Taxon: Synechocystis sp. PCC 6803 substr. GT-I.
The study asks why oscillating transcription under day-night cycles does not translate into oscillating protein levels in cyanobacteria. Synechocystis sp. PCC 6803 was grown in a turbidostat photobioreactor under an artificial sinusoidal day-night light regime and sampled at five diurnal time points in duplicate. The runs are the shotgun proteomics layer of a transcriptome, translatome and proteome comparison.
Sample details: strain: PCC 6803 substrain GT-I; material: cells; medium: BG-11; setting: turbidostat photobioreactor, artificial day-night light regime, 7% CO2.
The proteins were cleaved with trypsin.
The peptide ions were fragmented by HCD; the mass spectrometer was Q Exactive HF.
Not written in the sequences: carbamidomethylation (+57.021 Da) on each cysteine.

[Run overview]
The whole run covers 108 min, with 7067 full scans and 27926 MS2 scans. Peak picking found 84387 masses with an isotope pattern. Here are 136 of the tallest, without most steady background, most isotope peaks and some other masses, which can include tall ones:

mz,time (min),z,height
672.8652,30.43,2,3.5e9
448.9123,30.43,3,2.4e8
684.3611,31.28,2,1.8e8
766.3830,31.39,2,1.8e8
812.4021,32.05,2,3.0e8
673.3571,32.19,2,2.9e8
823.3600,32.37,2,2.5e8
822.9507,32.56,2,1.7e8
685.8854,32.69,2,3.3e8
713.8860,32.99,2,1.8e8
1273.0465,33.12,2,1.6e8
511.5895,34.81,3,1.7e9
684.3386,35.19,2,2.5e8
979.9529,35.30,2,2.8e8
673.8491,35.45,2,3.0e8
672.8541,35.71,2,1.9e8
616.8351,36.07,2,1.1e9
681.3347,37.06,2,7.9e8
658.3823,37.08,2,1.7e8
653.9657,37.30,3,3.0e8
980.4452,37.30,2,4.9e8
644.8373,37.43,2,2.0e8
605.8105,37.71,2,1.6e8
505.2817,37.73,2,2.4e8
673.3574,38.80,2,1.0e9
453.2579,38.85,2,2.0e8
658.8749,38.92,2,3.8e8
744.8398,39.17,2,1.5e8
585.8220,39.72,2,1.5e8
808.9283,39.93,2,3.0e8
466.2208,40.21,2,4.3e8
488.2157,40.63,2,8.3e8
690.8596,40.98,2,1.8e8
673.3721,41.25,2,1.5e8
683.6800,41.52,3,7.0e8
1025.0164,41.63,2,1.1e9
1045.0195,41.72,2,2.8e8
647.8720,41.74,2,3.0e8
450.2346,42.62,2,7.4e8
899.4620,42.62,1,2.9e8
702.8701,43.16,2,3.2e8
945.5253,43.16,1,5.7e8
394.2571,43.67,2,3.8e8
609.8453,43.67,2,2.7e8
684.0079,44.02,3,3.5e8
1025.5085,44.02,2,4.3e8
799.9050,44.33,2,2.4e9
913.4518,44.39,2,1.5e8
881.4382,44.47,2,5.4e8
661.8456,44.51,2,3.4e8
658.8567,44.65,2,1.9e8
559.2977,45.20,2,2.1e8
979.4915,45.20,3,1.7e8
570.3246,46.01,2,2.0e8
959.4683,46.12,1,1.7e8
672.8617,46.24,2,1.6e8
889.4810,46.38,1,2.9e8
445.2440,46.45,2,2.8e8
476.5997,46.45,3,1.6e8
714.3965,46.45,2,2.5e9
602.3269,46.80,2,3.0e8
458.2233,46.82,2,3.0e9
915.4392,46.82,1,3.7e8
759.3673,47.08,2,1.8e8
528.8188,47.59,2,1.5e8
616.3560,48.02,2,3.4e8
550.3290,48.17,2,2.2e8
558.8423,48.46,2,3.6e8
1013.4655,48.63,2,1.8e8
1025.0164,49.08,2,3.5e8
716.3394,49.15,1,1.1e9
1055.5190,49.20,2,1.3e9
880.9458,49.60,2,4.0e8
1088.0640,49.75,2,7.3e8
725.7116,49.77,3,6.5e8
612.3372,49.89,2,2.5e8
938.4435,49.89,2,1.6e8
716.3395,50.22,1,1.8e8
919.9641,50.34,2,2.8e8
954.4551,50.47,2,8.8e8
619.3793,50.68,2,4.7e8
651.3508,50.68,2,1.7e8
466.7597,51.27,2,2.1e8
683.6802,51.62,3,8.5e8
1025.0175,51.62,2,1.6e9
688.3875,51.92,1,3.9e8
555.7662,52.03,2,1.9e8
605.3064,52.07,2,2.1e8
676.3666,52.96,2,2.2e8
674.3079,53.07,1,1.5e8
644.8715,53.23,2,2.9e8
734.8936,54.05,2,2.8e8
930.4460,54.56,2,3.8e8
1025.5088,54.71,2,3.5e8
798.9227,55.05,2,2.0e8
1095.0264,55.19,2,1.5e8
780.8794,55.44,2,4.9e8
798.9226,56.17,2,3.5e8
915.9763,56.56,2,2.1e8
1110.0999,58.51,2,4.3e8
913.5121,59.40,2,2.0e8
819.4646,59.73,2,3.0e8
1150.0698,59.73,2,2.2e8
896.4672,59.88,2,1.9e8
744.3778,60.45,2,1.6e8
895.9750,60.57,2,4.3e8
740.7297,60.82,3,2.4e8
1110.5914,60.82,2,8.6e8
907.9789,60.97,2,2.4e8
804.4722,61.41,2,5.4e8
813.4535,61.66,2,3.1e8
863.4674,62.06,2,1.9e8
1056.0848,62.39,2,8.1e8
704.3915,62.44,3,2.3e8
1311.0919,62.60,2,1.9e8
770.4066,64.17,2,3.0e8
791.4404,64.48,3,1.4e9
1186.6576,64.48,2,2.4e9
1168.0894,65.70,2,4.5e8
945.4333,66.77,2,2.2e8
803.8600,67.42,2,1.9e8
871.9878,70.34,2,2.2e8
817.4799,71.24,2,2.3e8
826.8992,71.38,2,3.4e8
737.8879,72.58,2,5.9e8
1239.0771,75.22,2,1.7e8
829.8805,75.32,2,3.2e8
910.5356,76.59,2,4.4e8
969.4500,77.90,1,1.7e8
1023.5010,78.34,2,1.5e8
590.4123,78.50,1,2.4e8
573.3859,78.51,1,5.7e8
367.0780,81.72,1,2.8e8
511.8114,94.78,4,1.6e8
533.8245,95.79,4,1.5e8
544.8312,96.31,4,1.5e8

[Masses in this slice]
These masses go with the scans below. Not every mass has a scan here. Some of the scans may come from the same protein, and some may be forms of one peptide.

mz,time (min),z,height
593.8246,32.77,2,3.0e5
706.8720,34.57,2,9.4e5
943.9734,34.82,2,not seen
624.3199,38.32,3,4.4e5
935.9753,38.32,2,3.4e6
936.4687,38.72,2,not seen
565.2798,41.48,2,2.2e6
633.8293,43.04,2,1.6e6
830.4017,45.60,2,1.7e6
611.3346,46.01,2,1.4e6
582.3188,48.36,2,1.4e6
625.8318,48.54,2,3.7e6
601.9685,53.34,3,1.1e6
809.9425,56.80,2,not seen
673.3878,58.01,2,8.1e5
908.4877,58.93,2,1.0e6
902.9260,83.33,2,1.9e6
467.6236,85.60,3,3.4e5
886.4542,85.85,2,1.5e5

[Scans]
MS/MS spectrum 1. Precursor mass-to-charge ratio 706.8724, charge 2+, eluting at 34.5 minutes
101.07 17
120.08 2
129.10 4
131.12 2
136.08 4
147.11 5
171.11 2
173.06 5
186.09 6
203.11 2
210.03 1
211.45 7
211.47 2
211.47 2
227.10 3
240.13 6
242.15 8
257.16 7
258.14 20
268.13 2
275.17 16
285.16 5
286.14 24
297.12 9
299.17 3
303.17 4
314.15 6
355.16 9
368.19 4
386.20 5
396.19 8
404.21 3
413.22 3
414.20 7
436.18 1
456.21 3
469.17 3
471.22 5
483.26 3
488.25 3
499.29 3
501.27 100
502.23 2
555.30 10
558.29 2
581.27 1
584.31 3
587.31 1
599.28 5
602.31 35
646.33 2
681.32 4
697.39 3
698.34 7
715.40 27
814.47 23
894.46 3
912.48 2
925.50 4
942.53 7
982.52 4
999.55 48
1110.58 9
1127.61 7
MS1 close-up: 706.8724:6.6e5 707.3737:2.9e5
Sequence: DGLQGQVLTPEQK, 99%
From: D-alanyl-D-alanine dipeptidase (ddpX, P74268)
Peaks accounted for: 147.11 y1; 275.17 y2; 404.21 y3; 501.27 y4; 602.31 y5; 715.40 y6; 814.47 y7; 942.53 y8; 999.55 y9; 1127.61 y10; 173.06 b2; 286.14 b3; 414.20 b4; 471.22 b5; 599.28 b6; 698.34 b7; 912.48 b9; 129.10 y1-H2O; 257.16 y2-H2O; 386.20 y3-H2O; 483.26 y4-H2O; 584.31 y5-H2O; 697.39 y6-H2O; 925.50 y8-NH3; 982.52 y9-NH3; 1110.58 y10-NH3; 555.30 y10-H2O^2; 268.13 b3-H2O; 396.19 b4-H2O; 581.27 b6-H2O; 681.32 b7-NH3; 894.46 b9-H2O; 258.14 a3; 171.11 int. GL; 186.09 int. QG; 227.10 int. PE; 242.15 int. LQ; 285.16 int. GQV; 299.17 int. GLQ; 314.15 int. QGQ; 355.16 int. PEQ; 413.22 int. QGQV; 456.21 int. TPEQ; 101.07 imm Q

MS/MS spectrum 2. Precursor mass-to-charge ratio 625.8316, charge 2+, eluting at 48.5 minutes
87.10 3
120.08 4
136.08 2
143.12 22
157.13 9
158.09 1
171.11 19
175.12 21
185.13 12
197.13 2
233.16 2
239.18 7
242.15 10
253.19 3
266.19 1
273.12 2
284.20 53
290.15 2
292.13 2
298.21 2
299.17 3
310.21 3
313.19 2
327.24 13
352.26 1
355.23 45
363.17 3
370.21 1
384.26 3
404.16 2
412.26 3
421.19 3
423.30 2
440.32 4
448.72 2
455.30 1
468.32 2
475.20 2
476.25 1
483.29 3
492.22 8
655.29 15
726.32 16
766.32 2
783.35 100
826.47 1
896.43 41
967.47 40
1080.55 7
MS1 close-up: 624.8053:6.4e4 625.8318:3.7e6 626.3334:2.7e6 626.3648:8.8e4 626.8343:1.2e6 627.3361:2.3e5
Sequence: GIIAIGAYAMDR, 99%
From: Slr1854 protein (slr1854, P73605)
Peaks accounted for: 175.12 y1; 290.15 y2; 421.19 y3; 492.22 y4; 655.29 y5; 726.32 y6; 783.35 y7; 896.43 y8; 448.72 y8^2; 967.47 y9; 1080.55 y10; 171.11 b2; 284.20 b3; 355.23 b4; 468.32 b5; 158.09 y1-NH3; 273.12 y2-NH3; 404.16 y3-NH3; 475.20 y4-NH3; 766.32 y7-NH3; 266.19 b3-H2O; 143.12 a2; 327.24 a4; 440.32 a5; 157.13 int. IA-CO; 185.13 int. IA; 242.15 int. AIG; 292.13 int. GAY; 298.21 int. IIA; 313.19 int. AIGA; 363.17 int. GAYA; 136.08 imm Y

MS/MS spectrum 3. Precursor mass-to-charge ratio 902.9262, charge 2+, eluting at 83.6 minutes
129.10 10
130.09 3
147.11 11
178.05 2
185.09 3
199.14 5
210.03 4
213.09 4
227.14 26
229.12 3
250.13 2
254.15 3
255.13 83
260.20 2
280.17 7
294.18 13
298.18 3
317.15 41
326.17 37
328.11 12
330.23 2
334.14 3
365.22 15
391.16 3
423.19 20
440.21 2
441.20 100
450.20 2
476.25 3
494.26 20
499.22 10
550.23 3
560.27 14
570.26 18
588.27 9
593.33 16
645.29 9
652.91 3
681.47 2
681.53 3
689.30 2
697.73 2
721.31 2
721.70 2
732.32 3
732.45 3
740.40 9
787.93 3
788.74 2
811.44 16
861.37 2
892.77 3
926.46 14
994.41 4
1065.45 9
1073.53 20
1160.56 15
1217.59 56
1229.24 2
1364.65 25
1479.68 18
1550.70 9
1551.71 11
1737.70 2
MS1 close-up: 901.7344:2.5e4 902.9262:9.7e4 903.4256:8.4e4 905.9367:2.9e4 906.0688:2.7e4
Sequence: unassigned

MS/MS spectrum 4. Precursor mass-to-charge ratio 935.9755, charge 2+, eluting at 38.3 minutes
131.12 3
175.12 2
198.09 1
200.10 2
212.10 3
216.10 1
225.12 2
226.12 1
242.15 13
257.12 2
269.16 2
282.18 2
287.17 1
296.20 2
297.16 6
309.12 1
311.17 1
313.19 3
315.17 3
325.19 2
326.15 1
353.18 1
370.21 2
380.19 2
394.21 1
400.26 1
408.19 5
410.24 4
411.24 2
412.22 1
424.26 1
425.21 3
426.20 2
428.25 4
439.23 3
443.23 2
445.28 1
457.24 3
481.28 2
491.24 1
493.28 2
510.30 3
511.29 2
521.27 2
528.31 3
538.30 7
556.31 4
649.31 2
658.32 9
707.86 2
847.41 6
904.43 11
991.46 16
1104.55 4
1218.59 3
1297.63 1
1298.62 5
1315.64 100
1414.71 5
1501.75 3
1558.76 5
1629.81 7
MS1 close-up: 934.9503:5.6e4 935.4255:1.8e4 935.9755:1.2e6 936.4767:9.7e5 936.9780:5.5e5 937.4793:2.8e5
Sequence: LQAGSVPNLSGPTGTNMAR, 99%
From: Slr1908 protein (slr1908, P73103)
Peaks accounted for: 175.12 y1; 491.24 y4; 649.31 y6; 847.41 y8; 904.43 y9; 991.46 y10; 1104.55 y11; 1218.59 y12; 1315.64 y13; 658.32 y13^2; 1414.71 y14; 707.86 y14^2; 1501.75 y15; 1558.76 y16; 1629.81 y17; 242.15 b2; 313.19 b3; 370.21 b4; 457.24 b5; 556.31 b6; 1297.63 y13-H2O; 1298.62 y13-NH3; 225.12 b2-NH3; 353.18 b4-NH3; 439.23 b5-H2O; 538.30 b6-H2O; 528.31 a6; 198.09 int. TN-H2O; 200.10 int. QA; 212.10 int. PN; 216.10 int. TN; 257.12 int. QAG; 297.16 int. NLS-H2O; 311.17 int. VPN; 315.17 int. NLS; 325.19 int. PNL; 412.22 int. PNLS; 424.26 int. VPNL

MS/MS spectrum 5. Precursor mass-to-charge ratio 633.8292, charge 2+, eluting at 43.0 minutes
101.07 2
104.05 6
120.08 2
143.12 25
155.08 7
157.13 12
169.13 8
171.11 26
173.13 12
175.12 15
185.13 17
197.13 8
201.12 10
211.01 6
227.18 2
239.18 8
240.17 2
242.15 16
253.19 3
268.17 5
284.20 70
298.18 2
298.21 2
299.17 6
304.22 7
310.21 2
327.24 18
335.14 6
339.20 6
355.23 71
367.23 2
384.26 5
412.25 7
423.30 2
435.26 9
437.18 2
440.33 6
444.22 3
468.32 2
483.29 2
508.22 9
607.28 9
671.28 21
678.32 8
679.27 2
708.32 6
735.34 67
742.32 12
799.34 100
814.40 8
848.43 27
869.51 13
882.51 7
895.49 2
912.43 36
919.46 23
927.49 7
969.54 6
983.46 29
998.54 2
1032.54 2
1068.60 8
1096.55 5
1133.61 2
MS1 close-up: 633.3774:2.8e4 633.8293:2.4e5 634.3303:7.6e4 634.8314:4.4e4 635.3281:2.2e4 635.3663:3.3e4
Against scan 2, this peptide measures about 16.00 Da heavier. The peaks in common include scan 2's b2, b3, b4, b5 and y1. Shifted by that mass: scan 2's y3 to 437.18, y4 to 508.22, y5 to 671.28, y6 to 742.32, y7 to 799.34.
Sequence: GIIAIGAYAM(ox)DR, 99%
From: Slr1854 protein (slr1854, P73605)
Peaks accounted for: 175.12 y1; 437.18 y3; 508.22 y4; 671.28 y5; 742.32 y6; 799.34 y7; 912.43 y8; 983.46 y9; 1096.55 y10; 171.11 b2; 284.20 b3; 355.23 b4; 468.32 b5; 444.22 y4-CH4SO; 607.28 y5-CH4SO; 678.32 y6-CH4SO; 735.34 y7-CH4SO; 848.43 y8-CH4SO; 919.46 y9-CH4SO; 1032.54 y10-CH4SO; 143.12 a2; 327.24 a4; 440.33 a5; 157.13 int. IA-CO; 185.13 int. IA; 227.18 int. II; 242.15 int. AIG; 298.21 int. IIA; 104.05 imm M

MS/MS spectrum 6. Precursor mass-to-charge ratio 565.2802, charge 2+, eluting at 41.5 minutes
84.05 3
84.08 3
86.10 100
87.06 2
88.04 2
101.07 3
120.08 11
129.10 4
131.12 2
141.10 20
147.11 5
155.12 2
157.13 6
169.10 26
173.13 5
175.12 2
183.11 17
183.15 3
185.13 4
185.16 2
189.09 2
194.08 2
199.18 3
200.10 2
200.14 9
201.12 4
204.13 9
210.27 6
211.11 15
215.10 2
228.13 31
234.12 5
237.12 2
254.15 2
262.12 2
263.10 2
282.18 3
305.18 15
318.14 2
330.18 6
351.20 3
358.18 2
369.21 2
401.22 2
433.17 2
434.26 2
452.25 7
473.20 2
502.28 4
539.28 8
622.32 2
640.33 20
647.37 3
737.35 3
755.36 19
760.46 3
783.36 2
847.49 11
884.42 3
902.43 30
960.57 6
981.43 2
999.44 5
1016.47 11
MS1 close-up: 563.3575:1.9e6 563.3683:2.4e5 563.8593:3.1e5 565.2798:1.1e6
Sequence: LNFDTSFTGK, 99%
From: Slr1908 protein (slr1908, P73103)
Peaks accounted for: 147.11 y1; 204.13 y2; 305.18 y3; 452.25 y4; 539.28 y5; 640.33 y6; 755.36 y7; 902.43 y8; 1016.47 y9; 228.13 b2; 129.10 y1-H2O; 622.32 y6-H2O; 737.35 y7-H2O; 884.42 y8-H2O; 999.44 y9-NH3; 211.11 b2-NH3; 358.18 b3-NH3; 473.20 b4-NH3; 200.14 a2; 189.09 int. TS; 234.12 int. NF-CO; 262.12 int. NF; 263.10 int. FD; 84.08 imm K-NH3; 86.10 imm L/I; 87.06 imm N; 88.04 imm D; 120.08 imm F

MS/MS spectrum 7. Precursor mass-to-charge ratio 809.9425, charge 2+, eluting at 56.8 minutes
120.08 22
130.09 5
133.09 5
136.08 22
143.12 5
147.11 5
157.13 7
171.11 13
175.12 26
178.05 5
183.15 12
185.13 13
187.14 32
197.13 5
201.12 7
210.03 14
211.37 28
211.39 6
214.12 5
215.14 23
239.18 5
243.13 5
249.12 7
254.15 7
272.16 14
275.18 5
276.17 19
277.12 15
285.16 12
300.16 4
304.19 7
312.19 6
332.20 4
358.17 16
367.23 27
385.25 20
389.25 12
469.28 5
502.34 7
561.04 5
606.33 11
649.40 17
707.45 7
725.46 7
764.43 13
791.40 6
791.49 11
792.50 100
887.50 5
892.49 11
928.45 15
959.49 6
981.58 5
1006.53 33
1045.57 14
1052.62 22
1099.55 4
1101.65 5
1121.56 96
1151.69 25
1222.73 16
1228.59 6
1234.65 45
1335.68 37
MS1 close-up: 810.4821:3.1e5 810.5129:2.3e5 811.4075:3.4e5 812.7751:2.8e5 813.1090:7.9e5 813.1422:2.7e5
Sequence: LGITIDNQDFLITR, 99%
From: Sll1442 protein (sll1442, P74209)
Peaks accounted for: 175.12 y1; 276.17 y2; 389.25 y3; 502.34 y4; 649.40 y5; 764.43 y6; 892.49 y7; 1006.53 y8; 1121.56 y9; 1234.65 y10; 1335.68 y11; 171.11 b2; 385.25 b4; 367.23 b4-H2O; 1099.55 b10-H2O; 143.12 a2; 187.14 int. IT-CO; 197.13 int. IT-H2O; 215.14 int. IT; 254.15 int. GIT-H2O; 272.16 int. GIT; 120.08 imm F

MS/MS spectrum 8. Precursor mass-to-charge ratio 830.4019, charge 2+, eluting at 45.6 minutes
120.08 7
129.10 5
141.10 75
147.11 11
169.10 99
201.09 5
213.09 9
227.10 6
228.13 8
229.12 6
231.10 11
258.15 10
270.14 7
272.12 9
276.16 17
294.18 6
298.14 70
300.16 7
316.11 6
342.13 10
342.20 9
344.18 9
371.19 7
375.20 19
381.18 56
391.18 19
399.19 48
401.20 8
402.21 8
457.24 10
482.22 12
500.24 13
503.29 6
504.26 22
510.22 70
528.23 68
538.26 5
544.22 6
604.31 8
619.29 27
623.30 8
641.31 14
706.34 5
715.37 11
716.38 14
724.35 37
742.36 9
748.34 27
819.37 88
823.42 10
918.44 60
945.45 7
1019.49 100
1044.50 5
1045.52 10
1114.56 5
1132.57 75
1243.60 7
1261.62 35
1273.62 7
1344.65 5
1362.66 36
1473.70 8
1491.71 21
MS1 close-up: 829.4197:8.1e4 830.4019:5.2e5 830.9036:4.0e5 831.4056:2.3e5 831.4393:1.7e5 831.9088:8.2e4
Sequence: (+26)-AAETELTVAEDLDEK, 90%
From: Ssl0467 protein (ssl0467, P73875)
Peaks accounted for: 147.11 y1; 276.16 y2; 391.18 y3; 504.26 y4; 619.29 y5; 748.34 y6; 819.37 y7; 918.44 y8; 1019.49 y9; 1132.57 y10; 1261.62 y11; 1362.66 y12; 1491.71 y13; 169.10 b2; 298.14 b3; 399.19 b4; 528.23 b5; 641.31 b6; 742.36 b7; 129.10 y1-H2O; 258.15 y2-H2O; 1114.56 y10-H2O; 1243.60 y11-H2O; 1344.65 y12-H2O; 1473.70 y13-H2O; 381.18 b4-H2O; 510.22 b5-H2O; 623.30 b6-H2O; 724.35 b7-H2O; 823.42 b8-H2O; 141.10 a2; 270.14 a3; 371.19 a4; 500.24 a5; 201.09 int. AE; 213.09 int. ET-H2O; 229.12 int. DL; 231.10 int. ET; 300.16 int. VAE; 316.11 int. AED; 344.18 int. TEL; 401.20 int. TVAE

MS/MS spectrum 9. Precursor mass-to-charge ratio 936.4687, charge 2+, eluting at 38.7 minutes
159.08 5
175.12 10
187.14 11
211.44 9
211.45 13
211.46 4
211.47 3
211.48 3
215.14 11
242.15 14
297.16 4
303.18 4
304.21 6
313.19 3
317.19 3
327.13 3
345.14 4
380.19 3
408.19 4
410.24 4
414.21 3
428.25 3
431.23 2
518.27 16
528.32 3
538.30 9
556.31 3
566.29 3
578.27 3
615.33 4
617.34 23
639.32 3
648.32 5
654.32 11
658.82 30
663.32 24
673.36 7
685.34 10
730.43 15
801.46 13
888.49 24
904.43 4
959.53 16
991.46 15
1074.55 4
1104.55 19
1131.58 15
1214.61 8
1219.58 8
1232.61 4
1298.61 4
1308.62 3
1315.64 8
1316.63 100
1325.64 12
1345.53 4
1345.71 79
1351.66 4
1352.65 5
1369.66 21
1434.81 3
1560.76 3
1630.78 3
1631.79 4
Against scan 4, the neutral mass is about 0.99 Da heavier. The peaks in common include that scan's b2, b3, b6, y1, y9, y10 and y11. Shifted by that mass, divided by the ion's charge: that scan's y12 to 1219.58, y13 to 1316.63, y13^2 to 658.82, y17 to 1630.78.
Sequence: LQAGSVPN(deam)LSGPTGTNMAR, 90%
From: Slr1908 protein (slr1908, P73103)
Peaks accounted for: 175.12 y1; 904.43 y9; 991.46 y10; 1104.55 y11; 1219.58 y12; 1316.63 y13; 658.82 y13^2; 1630.78 y17; 242.15 b2; 313.19 b3; 556.31 b6; 1298.61 y13-H2O; 538.30 b6-H2O; 528.32 a6; 1631.79 y17 isotope

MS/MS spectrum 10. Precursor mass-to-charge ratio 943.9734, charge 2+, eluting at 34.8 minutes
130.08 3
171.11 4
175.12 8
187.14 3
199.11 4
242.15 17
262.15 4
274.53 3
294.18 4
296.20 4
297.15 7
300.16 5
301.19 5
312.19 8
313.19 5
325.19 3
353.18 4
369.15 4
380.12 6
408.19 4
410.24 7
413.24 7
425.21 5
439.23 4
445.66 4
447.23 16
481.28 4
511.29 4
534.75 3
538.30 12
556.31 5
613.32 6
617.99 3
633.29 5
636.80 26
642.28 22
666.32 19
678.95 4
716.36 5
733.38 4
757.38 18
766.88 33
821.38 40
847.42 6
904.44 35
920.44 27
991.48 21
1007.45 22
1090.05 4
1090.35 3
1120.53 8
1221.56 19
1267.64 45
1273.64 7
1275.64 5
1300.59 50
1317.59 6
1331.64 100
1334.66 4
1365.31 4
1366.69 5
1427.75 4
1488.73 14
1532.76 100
Against scan 4, this peptide measures about 16.00 Da heavier. Shared peaks include that scan's b2, b3, b6 and y1. Shifted by that mass, divided by the ion's charge: scan 4's y10 to 1007.45, y13 to 1331.64, y13^2 to 666.32.
Sequence: LQAGSVPNLSGPTGTNM(ox)AR, 90%
From: Slr1908 protein (slr1908, P73103)
Peaks accounted for: 175.12 y1; 1007.45 y10; 1331.64 y13; 666.32 y13^2; 242.15 b2; 313.19 b3; 556.31 b6; 1267.64 y13-CH4SO; 353.18 b4-NH3; 439.23 b5-H2O; 538.30 b6-H2O; 325.19 int. PNL

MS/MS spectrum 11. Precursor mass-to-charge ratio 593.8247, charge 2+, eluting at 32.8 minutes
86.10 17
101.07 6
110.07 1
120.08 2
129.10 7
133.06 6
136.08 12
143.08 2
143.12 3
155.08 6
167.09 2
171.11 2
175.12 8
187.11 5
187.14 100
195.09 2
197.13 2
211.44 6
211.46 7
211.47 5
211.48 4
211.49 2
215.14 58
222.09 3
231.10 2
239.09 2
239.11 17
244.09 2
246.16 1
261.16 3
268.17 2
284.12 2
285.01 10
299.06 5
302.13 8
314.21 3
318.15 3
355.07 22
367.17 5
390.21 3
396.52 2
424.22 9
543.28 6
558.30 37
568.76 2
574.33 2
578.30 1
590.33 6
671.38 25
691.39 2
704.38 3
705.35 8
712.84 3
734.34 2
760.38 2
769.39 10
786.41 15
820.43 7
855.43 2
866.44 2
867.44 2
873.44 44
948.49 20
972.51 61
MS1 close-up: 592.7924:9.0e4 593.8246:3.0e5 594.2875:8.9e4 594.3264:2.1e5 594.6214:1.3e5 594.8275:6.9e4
Sequence: TIVSDLPQSAR, 99%
From: Sll1265 protein (sll1265, P73551)
Peaks accounted for: 175.12 y1; 246.16 y2; 558.30 y5; 671.38 y6; 786.41 y7; 873.44 y8; 972.51 y9; 215.14 b2; 314.21 b3; 769.39 y7-NH3; 855.43 y8-H2O; 197.13 b2-H2O; 187.14 a2; 187.11 int. VS; 284.12 int. VSD-H2O; 302.13 int. VSD; 86.10 imm L/I; 101.07 imm Q

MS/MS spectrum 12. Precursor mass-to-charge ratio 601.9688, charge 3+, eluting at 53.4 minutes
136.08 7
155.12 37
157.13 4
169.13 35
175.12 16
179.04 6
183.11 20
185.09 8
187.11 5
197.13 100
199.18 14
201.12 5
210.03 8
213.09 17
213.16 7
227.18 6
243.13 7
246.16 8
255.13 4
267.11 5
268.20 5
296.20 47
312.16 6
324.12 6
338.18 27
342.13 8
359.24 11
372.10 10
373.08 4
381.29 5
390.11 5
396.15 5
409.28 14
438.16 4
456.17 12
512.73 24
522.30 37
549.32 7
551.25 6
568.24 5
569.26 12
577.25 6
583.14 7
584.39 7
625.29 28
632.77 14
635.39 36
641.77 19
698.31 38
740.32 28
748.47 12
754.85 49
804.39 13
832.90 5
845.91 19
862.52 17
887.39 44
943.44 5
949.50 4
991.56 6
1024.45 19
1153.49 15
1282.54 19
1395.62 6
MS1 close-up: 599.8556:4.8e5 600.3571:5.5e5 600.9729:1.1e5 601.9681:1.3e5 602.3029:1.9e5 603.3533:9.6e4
Sequence: (+26)-IGVLIEEHFDGTEYR, 75%
From: Slr1854 protein (slr1854, P73605), if the peptide is right
Peaks accounted for: 175.12 y1; 338.18 y2; 625.29 y5; 740.32 y6; 887.39 y7; 1024.45 y8; 512.73 y8^2; 1153.49 y9; 577.25 y9^2; 1282.54 y10; 641.77 y10^2; 1395.62 y11; 698.31 y11^2; 754.85 y12^2; 804.39 y13^2; 832.90 y14^2; 197.13 b2; 296.20 b3; 409.28 b4; 551.25 y4-NH3; 568.24 y9-H2O^2; 632.77 y10-H2O^2; 169.13 a2; 268.20 a3; 381.29 a4; 199.18 int. LI-CO; 213.16 int. VL; 227.18 int. LI; 243.13 int. IE; 267.11 int. EH; 396.15 int. EEH; 136.08 imm Y

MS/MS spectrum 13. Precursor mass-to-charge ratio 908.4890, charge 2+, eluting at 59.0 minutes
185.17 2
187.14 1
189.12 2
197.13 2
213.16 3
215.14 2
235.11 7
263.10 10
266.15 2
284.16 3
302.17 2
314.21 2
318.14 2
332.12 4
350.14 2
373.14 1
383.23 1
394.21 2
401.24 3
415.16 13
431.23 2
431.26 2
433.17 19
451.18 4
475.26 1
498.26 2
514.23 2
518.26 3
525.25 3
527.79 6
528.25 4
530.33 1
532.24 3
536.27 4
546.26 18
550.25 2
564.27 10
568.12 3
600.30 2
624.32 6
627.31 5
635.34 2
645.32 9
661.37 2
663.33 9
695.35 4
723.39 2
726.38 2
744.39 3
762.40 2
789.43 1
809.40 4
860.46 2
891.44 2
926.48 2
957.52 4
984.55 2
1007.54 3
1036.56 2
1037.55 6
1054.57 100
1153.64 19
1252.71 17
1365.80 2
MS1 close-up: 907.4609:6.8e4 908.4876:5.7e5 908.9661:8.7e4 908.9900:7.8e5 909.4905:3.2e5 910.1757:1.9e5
Sequence: DFSTIVVPPAQMVANVK, 99%
From: Nitrate/nitrite binding protein NrtA (nrtA, P73452)
Peaks accounted for: 431.26 y4; 530.33 y5; 661.37 y6; 789.43 y7; 860.46 y8; 957.52 y9; 1054.57 y10; 527.79 y10^2; 1153.64 y11; 1252.71 y12; 1365.80 y13; 263.10 b2; 350.14 b3; 451.18 b4; 564.27 b5; 663.33 b6; 762.40 b7; 1037.55 y10-NH3; 332.12 b3-H2O; 433.17 b4-H2O; 546.26 b5-H2O; 645.32 b6-H2O; 744.39 b7-H2O; 235.11 a2; 536.27 a5; 635.34 a6; 185.17 int. IV-CO; 187.14 int. TI-CO; 197.13 int. VP; 213.16 int. IV; 215.14 int. TI; 266.15 int. PPA; 284.16 int. STI-H2O; 302.17 int. STI; 314.21 int. TIV; 394.21 int. PPAQ; 401.24 int. STIV; 525.25 int. PPAQM; 624.32 int. PPAQMV

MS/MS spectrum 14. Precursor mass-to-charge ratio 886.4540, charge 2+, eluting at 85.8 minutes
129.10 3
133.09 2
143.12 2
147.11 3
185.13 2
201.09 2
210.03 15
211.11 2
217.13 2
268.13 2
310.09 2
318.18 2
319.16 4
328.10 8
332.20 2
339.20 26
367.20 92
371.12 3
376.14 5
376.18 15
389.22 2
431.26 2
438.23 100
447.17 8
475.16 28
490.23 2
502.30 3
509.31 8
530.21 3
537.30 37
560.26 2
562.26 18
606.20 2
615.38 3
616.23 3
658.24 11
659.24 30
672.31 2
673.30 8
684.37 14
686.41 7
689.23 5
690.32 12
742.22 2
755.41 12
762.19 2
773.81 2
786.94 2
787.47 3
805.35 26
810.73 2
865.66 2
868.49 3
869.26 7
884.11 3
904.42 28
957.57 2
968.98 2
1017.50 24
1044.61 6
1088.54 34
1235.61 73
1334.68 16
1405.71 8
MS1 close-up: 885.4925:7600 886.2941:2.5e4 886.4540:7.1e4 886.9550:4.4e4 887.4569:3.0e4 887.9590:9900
Sequence: LN(-nh3)GVAVFALVDQWGGDK, 70%
From: Slr1908 protein (slr1908, P73103), if the peptide is right
Peaks accounted for: 147.11 y1; 319.16 y3; 376.18 y4; 562.26 y5; 690.32 y6; 805.35 y7; 904.42 y8; 1017.50 y9; 1088.54 y10; 1235.61 y11; 1334.68 y12; 1405.71 y13; 211.11 b2; 268.13 b3; 367.20 b4; 438.23 b5; 537.30 b6; 684.37 b7; 755.41 b8; 868.49 b9; 129.10 y1-H2O; 672.31 y6-H2O; 673.30 y6-NH3; 339.20 a4; 509.31 a6; 185.13 int. AL; 318.18 int. AVF; 332.20 int. FAL; 389.22 int. AVFA; 431.26 int. VFAL

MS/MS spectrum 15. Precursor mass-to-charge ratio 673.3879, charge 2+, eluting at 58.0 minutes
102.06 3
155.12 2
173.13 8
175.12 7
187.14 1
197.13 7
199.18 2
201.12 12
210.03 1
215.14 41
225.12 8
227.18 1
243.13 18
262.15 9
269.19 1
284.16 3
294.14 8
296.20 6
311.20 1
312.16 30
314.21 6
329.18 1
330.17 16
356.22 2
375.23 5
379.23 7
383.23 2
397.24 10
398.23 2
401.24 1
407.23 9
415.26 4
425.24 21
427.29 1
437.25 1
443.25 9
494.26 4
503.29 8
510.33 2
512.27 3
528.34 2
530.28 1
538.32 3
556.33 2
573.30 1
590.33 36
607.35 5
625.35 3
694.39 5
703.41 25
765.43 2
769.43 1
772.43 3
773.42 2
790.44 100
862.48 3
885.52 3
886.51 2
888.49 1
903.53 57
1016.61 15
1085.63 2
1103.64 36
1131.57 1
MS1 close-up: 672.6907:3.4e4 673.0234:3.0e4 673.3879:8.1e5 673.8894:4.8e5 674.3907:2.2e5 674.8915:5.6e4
Sequence: ELSLLSLSQLSR, 99%
From: Transcription antitermination protein NusB (nusB, P74395)
Peaks accounted for: 175.12 y1; 262.15 y2; 375.23 y3; 503.29 y4; 590.33 y5; 703.41 y6; 790.44 y7; 903.53 y8; 1016.61 y9; 1103.64 y10; 243.13 b2; 330.17 b3; 443.25 b4; 556.33 b5; 573.30 y5-NH3; 772.43 y7-H2O; 773.42 y7-NH3; 885.52 y8-H2O; 1085.63 y10-H2O; 225.12 b2-H2O; 312.16 b3-H2O; 425.24 b4-H2O; 538.32 b5-H2O; 625.35 b6-H2O; 102.06 a1; 215.14 a2; 415.26 a4; 528.34 a5; 173.13 int. LS-CO; 199.18 int. LL-CO; 201.12 int. LS; 227.18 int. LL; 296.20 int. LSL-H2O; 314.21 int. LSL; 329.18 int. LSQ; 401.24 int. SLLS; 427.29 int. LSLL

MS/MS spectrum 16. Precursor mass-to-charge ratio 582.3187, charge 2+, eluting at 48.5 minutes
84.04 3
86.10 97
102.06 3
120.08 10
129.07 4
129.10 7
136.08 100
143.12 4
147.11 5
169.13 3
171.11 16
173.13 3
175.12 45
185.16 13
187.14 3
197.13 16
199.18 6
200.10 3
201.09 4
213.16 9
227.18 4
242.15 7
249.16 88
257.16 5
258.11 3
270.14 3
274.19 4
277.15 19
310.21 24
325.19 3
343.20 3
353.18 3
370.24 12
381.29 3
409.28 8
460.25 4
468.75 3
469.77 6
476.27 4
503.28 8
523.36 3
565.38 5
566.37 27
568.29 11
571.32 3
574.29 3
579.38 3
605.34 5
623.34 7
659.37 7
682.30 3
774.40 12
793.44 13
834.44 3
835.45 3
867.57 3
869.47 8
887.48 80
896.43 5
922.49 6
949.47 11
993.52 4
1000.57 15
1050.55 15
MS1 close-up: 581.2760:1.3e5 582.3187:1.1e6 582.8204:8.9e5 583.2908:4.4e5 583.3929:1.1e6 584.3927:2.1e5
Sequence: LGAEGIFSLEK, 99%
From: Sll1265 protein (sll1265, P73551)
Peaks accounted for: 147.11 y1; 476.27 y4; 623.34 y5; 793.44 y7; 922.49 y8; 993.52 y9; 1050.55 y10; 171.11 b2; 242.15 b3; 129.10 y1-H2O; 353.18 b4-H2O; 143.12 a2; 258.11 int. GAE; 84.04 imm E-H2O; 86.10 imm L/I; 102.06 imm E; 120.08 imm F

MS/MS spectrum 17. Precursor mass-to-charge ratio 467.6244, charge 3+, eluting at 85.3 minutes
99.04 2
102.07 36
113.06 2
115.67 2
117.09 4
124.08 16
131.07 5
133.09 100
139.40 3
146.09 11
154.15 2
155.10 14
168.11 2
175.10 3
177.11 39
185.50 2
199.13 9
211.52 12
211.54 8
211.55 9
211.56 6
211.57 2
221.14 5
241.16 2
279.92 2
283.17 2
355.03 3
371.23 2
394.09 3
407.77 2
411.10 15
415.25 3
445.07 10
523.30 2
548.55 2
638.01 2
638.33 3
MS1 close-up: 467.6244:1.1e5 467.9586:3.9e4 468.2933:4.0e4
Sequence: no peptide assigned

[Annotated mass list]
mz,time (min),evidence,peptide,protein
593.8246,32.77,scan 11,TIVSDLPQSAR,Sll1265 protein (P73551)
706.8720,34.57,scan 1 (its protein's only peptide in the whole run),DGLQGQVLTPEQK,ddpX (rests on one peptide)
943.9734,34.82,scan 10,LQAGSVPNLSGPTGTNM(ox)AR,Slr1908 protein (P73103)
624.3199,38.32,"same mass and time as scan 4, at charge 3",LQAGSVPNLSGPTGTNMAR,Slr1908 protein (P73103)
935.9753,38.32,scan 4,LQAGSVPNLSGPTGTNMAR,Slr1908 protein (P73103)
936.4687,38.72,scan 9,LQAGSVPN(deam)LSGPTGTNMAR,Slr1908 protein (P73103)
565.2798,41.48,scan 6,LNFDTSFTGK,Slr1908 protein (P73103)
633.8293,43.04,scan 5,GIIAIGAYAM(ox)DR,Slr1854 protein (P73605)
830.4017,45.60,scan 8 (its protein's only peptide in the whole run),(+26)-AAETELTVAEDLDEK,Ssl0467 protein (P73875) (rests on one peptide)
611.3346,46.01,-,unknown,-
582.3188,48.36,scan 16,LGAEGIFSLEK,Sll1265 protein (P73551)
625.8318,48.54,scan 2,GIIAIGAYAMDR,Slr1854 protein (P73605)
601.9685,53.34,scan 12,(+26)-IGVLIEEHFDGTEYR (uncertain),"Slr1854 protein (P73605), if the peptide is right"
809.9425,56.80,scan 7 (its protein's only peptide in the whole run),LGITIDNQDFLITR,Sll1442 protein (P74209) (rests on one peptide)
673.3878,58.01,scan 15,ELSLLSLSQLSR,nusB
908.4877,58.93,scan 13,DFSTIVVPPAQMVANVK,nrtA
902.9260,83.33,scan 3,unknown,-
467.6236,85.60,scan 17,unknown,-
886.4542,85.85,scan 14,LN(-nh3)GVAVFALVDQWGGDK (uncertain),"Slr1908 protein (P73103), if the peptide is right"

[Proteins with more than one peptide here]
- Scans 4, 6, 9 and 10: 2 peptides of Slr1908 protein (slr1908, P73103). These scans cover residues 240-249 and 256-274 of its 591 residues. Scan 14 may belong here too.
- Scans 11 and 16: 2 peptides of Sll1265 protein (sll1265, P73551). These scans cover residues 1364-1374 and 1770-1780 of its 1978 residues.